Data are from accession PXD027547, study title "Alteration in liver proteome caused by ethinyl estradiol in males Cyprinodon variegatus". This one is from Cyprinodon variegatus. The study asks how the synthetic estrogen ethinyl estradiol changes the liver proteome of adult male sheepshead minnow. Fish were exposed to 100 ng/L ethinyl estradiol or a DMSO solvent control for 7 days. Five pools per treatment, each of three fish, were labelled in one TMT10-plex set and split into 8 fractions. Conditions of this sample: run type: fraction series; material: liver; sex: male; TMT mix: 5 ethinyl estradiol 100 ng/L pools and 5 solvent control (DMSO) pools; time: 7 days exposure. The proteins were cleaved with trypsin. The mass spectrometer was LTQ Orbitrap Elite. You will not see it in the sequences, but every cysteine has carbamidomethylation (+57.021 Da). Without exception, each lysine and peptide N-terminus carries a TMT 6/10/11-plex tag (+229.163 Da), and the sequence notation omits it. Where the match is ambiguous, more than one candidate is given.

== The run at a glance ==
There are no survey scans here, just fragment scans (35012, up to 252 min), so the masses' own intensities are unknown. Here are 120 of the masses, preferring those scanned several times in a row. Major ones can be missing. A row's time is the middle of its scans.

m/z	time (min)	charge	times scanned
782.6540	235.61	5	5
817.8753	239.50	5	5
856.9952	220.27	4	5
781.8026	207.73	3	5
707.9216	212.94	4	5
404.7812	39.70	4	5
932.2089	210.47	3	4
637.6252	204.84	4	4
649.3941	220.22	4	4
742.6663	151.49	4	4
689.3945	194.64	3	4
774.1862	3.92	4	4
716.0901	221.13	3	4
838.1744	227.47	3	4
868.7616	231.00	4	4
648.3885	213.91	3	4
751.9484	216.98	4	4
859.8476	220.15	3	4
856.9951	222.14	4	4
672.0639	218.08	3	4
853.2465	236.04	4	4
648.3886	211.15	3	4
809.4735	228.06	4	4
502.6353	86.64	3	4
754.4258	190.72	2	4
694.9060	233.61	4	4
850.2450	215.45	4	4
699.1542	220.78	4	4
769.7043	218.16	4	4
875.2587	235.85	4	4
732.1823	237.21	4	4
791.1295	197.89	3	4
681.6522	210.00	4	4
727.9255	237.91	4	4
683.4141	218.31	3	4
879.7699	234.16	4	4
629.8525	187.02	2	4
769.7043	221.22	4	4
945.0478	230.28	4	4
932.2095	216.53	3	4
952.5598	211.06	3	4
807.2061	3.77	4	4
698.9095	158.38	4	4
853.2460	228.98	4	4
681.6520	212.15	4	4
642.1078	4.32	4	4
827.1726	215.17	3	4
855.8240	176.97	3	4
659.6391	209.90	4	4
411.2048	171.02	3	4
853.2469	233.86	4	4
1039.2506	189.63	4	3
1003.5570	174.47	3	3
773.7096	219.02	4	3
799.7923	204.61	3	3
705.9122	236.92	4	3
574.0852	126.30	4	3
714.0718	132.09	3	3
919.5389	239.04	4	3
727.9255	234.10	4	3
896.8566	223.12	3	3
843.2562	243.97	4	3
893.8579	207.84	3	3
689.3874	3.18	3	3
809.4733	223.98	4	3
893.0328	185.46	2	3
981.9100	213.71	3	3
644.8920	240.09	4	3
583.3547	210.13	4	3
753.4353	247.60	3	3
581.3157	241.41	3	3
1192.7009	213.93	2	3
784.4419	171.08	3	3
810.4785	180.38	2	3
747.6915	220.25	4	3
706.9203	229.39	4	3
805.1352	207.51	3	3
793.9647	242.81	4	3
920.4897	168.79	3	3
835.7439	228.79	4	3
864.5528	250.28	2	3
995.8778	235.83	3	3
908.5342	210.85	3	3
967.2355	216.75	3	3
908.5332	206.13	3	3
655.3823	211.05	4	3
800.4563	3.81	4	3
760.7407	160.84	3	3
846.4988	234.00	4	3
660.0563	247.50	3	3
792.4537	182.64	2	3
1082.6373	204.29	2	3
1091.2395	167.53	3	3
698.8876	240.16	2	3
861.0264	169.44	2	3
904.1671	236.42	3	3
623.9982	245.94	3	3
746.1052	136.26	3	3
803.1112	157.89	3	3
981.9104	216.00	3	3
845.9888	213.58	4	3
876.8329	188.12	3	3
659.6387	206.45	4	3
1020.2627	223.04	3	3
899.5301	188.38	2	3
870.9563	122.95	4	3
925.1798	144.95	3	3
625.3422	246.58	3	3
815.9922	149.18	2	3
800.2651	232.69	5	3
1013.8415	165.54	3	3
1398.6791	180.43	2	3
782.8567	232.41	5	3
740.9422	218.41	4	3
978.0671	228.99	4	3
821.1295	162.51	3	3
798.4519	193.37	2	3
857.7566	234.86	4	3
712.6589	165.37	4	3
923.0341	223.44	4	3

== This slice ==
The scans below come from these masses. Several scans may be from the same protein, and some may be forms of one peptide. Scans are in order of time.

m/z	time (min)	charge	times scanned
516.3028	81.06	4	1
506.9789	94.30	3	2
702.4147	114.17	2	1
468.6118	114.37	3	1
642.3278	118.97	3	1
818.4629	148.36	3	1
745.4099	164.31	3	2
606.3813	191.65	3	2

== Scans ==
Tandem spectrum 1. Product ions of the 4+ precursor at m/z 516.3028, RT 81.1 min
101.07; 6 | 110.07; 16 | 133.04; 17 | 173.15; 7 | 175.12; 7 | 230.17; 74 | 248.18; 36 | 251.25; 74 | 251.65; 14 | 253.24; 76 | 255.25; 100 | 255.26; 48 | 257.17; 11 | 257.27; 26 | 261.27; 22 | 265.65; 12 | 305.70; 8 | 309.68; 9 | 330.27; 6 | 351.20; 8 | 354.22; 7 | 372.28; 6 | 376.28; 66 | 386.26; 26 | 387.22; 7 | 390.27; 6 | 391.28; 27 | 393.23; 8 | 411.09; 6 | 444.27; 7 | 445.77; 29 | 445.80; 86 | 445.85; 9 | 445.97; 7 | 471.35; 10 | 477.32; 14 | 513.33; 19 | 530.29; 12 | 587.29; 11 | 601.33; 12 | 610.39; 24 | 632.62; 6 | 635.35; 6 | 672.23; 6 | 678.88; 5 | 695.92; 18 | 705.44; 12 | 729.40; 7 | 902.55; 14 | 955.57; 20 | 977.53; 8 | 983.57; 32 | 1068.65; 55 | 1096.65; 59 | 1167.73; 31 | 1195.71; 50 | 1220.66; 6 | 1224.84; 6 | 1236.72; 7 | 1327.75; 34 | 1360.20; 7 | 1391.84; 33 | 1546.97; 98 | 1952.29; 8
Fragment ions: y1 +K (376.28); y2 +H (513.33); y2^2 (257.17); y3 +P (610.39); y3^2 (305.70); y4^2 +P (354.22); b5^2 (387.22); b7 +PL (983.57); b8 +L (1096.65); b9 +V (1195.71); a7 (955.57); a8 (1068.65); a9 (1167.73); Q immonium (101.07); H immonium (110.07); C(cam) immonium (133.04); whole tag (230.17)
Best hit: AGMQRPLLVCPPHK [99%]
Protein: Zgc:152830 (A0A3Q2CDE8)

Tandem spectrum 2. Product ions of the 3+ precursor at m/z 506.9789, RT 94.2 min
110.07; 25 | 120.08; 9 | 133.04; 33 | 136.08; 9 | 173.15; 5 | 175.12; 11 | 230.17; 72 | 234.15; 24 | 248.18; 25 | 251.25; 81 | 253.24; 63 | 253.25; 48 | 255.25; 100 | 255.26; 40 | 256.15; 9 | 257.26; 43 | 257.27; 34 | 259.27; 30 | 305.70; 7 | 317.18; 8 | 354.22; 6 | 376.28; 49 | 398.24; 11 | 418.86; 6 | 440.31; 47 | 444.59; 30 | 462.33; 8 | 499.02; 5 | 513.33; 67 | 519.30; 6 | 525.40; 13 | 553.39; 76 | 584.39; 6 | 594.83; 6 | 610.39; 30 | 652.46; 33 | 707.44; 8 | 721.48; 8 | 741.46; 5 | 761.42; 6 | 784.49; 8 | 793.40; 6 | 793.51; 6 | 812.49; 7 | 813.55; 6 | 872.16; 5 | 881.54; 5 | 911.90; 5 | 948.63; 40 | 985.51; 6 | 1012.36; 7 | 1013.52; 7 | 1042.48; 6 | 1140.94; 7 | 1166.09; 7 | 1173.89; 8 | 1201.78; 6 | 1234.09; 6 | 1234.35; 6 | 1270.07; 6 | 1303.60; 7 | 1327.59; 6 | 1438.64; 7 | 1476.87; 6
Against scan 1, this peptide measures about 543.27 Da lighter. Recurring here: that scan's y1, y2, y3, y3^2 and y4^2. Shifted by that mass: scan 1's b7 to 440.31 (b2 here), b8 to 553.39 (b3 here), b9 to 652.46 (b4 here).
Fragment ions: y1 +K (376.28); y2 +H (513.33); y3 +P (610.39); y3^2 (305.70); y4 +P (707.44); y4^2 (354.22); y8^3 (398.24); b2 +PL (440.31); b3 +L (553.39); b4 +V (652.46); b5 +C (812.49); a3 (525.40); H immonium (110.07); C(cam) immonium (133.04); whole tag (230.17)
Best hit: PLLVCPPHK [99%]
Protein: Zgc:152830 (A0A3Q2CDE8)

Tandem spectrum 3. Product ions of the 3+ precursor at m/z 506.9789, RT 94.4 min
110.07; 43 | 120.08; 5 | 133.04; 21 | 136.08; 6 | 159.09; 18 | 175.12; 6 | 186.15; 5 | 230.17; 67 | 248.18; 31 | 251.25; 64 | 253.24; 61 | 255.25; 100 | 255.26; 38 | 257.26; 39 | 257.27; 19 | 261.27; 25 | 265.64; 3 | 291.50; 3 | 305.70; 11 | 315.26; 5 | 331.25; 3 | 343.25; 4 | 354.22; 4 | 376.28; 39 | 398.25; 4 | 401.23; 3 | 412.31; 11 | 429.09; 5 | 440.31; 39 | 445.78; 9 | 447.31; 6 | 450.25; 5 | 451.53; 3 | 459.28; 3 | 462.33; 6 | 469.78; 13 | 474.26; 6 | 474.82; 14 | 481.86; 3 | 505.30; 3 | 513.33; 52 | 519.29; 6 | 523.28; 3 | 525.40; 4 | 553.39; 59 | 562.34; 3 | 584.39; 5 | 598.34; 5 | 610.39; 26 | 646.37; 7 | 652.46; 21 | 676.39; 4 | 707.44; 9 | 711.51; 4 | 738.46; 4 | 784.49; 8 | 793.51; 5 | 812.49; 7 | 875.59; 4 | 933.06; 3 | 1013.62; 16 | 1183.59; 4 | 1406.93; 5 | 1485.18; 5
Same precursor as scan 2 and at about the same time. The peaks in common include scan 2's b4, b5, y1, y2, y3, y3^2, y4 and y4^2.
Fragment ions: y1 +K (376.28); y2 +H (513.33); y3 +P (610.39); y3^2 (305.70); y4 +P (707.44); y4^2 (354.22); b2 +PL (440.31); b3 +L (553.39); b4 +V (652.46); b5 +C (812.49); a2 (412.31); a3 (525.40); a5 (784.49); H immonium (110.07); C(cam) immonium (133.04); whole tag (230.17)
Best hit: PLLVCPPHK [99%]
Protein: Zgc:152830 (A0A3Q2CDE8)

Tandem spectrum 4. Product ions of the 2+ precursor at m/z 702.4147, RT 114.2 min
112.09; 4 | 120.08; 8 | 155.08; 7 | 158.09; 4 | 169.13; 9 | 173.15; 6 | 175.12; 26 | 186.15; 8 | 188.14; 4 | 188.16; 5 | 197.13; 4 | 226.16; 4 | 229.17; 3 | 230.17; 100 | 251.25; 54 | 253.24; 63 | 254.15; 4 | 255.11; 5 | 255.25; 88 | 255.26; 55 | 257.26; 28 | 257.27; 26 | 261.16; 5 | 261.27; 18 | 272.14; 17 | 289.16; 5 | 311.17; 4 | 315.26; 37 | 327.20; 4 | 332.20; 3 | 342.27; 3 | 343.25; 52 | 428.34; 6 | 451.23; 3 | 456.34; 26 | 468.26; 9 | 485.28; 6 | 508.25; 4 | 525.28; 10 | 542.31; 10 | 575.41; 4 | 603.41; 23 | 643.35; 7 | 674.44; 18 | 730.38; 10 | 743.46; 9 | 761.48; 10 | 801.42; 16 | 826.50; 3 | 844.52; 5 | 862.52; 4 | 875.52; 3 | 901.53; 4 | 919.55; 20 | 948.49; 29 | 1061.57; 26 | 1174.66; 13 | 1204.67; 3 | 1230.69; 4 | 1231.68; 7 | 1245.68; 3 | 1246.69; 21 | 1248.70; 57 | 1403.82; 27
Fragment ions: y1 +R (175.12); y2 +N (289.16); y4 +PV (485.28); y5 +G (542.31); y6 +T (643.35); y7 +S (730.38); y8 +A (801.42); y9 +F (948.49); y10 +I (1061.57); b1 +L (343.25); b2 +I (456.34); b3 +F (603.41); b4 +A (674.44); b5 +S (761.48); b6 +T (862.52); b7 +G (919.55); y1-NH3 (158.09); y2-NH3 (272.14); y4-NH3 (468.26); y5-NH3 (525.28); b5-H2O (743.46); b6-H2O (844.52); b7-H2O (901.53); a1 (315.26); a2 (428.34); a3 (575.41); precursor (1403.82); internal-GPV (254.15); internal-PVN (311.17); internal-IFA (332.20); R-NH3 immonium (112.09); F immonium (120.08); whole tag (230.17)
Best hit: LIFASTGPVNR [99%]
Protein: Zgc:152830 (A0A3Q2CDE8)

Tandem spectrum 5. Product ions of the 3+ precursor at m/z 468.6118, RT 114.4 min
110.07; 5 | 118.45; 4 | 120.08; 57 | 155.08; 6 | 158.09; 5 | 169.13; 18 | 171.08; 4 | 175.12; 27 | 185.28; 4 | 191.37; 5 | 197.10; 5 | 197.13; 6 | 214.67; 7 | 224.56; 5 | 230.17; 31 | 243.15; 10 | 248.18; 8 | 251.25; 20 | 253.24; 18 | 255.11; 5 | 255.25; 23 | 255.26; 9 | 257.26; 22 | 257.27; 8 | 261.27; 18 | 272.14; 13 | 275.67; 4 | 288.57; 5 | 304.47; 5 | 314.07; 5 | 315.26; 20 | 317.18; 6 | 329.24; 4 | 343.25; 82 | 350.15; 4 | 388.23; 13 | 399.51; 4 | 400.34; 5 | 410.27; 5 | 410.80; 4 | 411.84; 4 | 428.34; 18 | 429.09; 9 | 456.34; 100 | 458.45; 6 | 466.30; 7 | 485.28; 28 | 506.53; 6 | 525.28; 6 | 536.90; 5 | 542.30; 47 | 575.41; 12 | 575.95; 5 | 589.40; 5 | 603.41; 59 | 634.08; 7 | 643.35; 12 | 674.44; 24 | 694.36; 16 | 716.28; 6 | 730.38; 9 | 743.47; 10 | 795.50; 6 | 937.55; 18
The same neutral mass as scan 4, at another charge and at about the same time. Recurring here: scan 4's b2, b3, b4, y1, y4, y5, y6 and y7.
Fragment ions: y1 +R (175.12); y3 +VN (388.23); y4 +P (485.28); y4^2 (243.15); y5 +G (542.30); y6 +T (643.35); y7 +S (730.38); b1 +L (343.25); b2 +I (456.34); b3 +F (603.41); b4 +A (674.44); y1-NH3 (158.09); y2-NH3 (272.14); y5-NH3 (525.28); b5-H2O (743.47); a1 (315.26); a2 (428.34); a3 (575.41); internal-GP (155.08); internal-PV-CO (169.13); internal-PV (197.13); F immonium (120.08); whole tag (230.17)
Best hit: LIFASTGPVNR [99%]
Protein: Zgc:152830 (A0A3Q2CDE8)

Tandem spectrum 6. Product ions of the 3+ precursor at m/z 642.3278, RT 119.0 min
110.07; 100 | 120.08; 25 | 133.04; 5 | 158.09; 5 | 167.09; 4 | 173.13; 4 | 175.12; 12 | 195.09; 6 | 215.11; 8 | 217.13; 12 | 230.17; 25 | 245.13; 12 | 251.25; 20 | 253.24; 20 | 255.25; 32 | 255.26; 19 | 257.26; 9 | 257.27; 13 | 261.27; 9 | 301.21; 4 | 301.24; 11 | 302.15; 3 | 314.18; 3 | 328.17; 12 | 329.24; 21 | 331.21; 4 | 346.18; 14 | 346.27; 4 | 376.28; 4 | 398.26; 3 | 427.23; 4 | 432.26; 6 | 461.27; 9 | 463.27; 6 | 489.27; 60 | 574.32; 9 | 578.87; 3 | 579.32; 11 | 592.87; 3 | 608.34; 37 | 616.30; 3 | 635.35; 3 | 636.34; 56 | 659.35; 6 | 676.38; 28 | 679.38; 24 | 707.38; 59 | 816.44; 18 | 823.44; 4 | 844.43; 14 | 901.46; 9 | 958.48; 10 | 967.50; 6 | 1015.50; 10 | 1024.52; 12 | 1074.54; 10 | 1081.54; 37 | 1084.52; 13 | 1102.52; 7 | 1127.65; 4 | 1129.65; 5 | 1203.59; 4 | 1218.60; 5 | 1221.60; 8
Fragment ions: y1 +R (175.12); y3 +VG (331.21); y4 +T (432.26); y5 +F (579.32); y6 +P (676.38); y7 +F (823.44); y9 +GS (967.50); y10 +G (1024.52); y11 +G (1081.54); y12 +H (1218.60); b1 +V (329.24); b2 +C (489.27); b3 +F (636.34); b4 +A (707.38); b5 +H (844.43); b6 +G (901.46); b7 +G (958.48); b8 +G (1015.50); b9 +S (1102.52); y1-NH3 (158.09); y2-NH3 (215.11); y3-NH3 (314.18); y6-NH3 (659.35); b9-H2O (1084.52); b10-H2O^2 (616.30); a1 (301.24); a2 (461.27); a3 (608.34); a4 (679.38); a5 (816.44); a9 (1074.54); internal-HG-CO (167.09); internal-HG (195.09); internal-FP-CO (217.13); internal-FP (245.13); internal-PFT-H2O (328.17); internal-PFT (346.18); H immonium (110.07); F immonium (120.08); C(cam) immonium (133.04); whole tag (230.17)
Best hit: VCFAHGGGSFPFTVGR [99%]
Protein: 2-amino-3-carboxymuconate-6-semialdehyde decarboxylase (A0A3Q2EHB3)

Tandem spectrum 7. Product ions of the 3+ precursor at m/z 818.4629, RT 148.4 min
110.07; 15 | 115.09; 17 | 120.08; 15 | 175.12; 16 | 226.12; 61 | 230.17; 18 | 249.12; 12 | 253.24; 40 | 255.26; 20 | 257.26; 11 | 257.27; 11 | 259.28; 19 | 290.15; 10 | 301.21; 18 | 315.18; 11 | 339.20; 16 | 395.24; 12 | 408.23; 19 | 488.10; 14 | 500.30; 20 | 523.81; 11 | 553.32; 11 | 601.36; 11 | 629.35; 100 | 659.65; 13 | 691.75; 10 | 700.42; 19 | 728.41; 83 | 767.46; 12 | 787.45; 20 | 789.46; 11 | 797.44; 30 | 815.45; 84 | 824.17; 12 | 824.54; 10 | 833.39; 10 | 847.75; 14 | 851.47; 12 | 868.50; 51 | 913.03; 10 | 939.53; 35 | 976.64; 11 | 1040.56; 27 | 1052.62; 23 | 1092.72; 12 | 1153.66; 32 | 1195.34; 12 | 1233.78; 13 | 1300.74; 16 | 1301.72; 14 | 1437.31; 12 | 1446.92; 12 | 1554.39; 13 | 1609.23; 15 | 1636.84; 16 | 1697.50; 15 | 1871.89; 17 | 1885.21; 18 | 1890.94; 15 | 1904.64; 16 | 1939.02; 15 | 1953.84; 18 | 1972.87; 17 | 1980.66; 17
Fragment ions: y1 +R (175.12); y5 (553.32); y7 +LT (767.46); y8 +T (868.50); y9 +A (939.53); y10 +I (1052.62); y12 +FT (1300.74); y17^2 (913.03); b1 +A (301.21); b3 +AQ (500.30); b4 +E (629.35); b5 +V (728.41); b6 +S (815.45); b8 +PQ (1040.56); b9 +L (1153.66); y8-NH3 (851.47); b6-H2O (797.44); a5 (700.42); a6 (787.45); internal-PQ (226.12); internal-FT (249.12); internal-PQL (339.20); H immonium (110.07); F immonium (120.08); whole tag (230.17)
Best hit: AAQEVSPQLFTIATLTGHAIR [99%]
Protein: Zgc:152830 (A0A3Q2CDE8)

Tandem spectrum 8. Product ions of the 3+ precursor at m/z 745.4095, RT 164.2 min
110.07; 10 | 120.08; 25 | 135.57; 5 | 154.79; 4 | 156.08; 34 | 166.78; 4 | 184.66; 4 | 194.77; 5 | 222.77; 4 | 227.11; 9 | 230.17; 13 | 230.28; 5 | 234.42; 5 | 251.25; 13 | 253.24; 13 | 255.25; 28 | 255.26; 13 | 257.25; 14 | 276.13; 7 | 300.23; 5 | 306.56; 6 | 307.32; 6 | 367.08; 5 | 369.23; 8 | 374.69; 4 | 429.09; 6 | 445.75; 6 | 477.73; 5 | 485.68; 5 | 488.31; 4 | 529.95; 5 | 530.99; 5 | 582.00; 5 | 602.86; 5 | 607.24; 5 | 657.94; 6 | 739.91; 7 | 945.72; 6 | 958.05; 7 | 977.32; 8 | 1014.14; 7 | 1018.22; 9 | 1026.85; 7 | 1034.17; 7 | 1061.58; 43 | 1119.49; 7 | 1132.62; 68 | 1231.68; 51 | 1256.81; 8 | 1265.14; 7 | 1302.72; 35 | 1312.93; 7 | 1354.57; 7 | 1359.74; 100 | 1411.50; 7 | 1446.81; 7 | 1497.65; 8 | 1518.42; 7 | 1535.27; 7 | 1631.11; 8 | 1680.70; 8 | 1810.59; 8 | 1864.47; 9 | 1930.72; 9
Fragment ions: y1 +H (156.08); y2 +A (227.11); b6 (1061.58); b7 +A (1132.62); b8 +V (1231.68); b9 +A (1302.72); b10 +G (1359.74); internal-FQ (276.13); H immonium (110.07); F immonium (120.08); whole tag (230.17)
Best hit: DKCGAAAVAGFFQILAH [55%]
Protein: Zgc:152830 (A0A3Q2CDE8), if the peptide is right

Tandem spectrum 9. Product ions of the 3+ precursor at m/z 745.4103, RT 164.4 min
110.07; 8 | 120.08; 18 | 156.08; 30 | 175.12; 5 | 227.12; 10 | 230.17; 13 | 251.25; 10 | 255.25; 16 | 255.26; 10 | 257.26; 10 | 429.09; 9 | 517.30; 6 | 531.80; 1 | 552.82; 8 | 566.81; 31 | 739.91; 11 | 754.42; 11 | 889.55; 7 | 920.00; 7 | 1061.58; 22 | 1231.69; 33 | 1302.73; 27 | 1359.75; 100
Fragment ions: y1 +H (156.08); y2 +A (227.12); b6 (1061.58); b7^2 +A (566.81); b8 +V (1231.69); b9 +A (1302.73); b10 +G (1359.75); H immonium (110.07); F immonium (120.08); whole tag (230.17)
Best hit: DKCGAAAVAGFFQILAH [90%]
Protein: Zgc:152830 (A0A3Q2CDE8)

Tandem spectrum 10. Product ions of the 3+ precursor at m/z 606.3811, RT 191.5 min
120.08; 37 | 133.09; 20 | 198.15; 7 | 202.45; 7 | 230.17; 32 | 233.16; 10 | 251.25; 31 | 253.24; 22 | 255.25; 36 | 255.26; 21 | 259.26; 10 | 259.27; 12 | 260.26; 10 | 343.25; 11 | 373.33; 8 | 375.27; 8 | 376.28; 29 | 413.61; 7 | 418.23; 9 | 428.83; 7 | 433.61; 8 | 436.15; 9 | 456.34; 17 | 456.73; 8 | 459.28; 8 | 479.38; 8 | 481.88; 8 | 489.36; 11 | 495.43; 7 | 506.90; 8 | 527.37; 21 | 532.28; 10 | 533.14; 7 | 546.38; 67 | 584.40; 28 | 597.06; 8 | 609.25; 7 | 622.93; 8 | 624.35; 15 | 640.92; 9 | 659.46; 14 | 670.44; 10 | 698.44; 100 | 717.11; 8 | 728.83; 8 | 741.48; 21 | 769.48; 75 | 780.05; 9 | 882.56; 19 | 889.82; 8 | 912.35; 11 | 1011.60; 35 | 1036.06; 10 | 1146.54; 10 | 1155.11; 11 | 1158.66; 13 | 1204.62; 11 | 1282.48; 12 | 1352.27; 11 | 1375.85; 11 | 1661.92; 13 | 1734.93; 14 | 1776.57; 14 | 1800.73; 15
Fragment ions: y1 +K (376.28); y2 +L (489.36); y3 +G (546.38); y4 +L (659.46); b1 +L (343.25); b2 +L (456.34); b3 +A (527.37); b4 +G (584.40); b5 +N (698.44); b6 +A (769.48); b7 +L (882.56); b8 +E (1011.60); b9 +F (1158.66); a5 (670.44); a6 (741.48); F immonium (120.08); whole tag (230.17)
Best hit: LLAGNALEFLGLK [99%]
Protein: 2-amino-3-carboxymuconate-6-semialdehyde decarboxylase (A0A3Q2EHB3)

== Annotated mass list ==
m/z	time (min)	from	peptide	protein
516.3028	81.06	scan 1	AGMQRPLLVCPPHK	Zgc:152830 (A0A3Q2CDE8)
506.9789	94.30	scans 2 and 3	PLLVCPPHK	Zgc:152830 (A0A3Q2CDE8)
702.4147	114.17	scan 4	LIFASTGPVNR	Zgc:152830 (A0A3Q2CDE8)
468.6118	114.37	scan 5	LIFASTGPVNR	Zgc:152830 (A0A3Q2CDE8)
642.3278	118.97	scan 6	VCFAHGGGSFPFTVGR	2-amino-3-carboxymuconate-6-semialdehyde decarboxylase (A0A3Q2EHB3)
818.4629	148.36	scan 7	AAQEVSPQLFTIATLTGHAIR	Zgc:152830 (A0A3Q2CDE8)
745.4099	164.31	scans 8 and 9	DKCGAAAVAGFFQILAH	Zgc:152830 (A0A3Q2CDE8)
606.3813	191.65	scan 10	LLAGNALEFLGLK	2-amino-3-carboxymuconate-6-semialdehyde decarboxylase (A0A3Q2EHB3)

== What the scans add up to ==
- Scans 1, 2, 3, 4, 5, 7 and 9: 5 peptides of Zgc:152830 (A0A3Q2CDE8). These scans cover residues 70-80, 102-115, 287-303 and 365-385 of its 517 residues. Scan 8 may belong here too.
- Scans 6 and 10: 2 peptides of 2-amino-3-carboxymuconate-6-semialdehyde decarboxylase (A0A3Q2EHB3). These scans cover residues 220-235 and 319-331 of its 336 residues.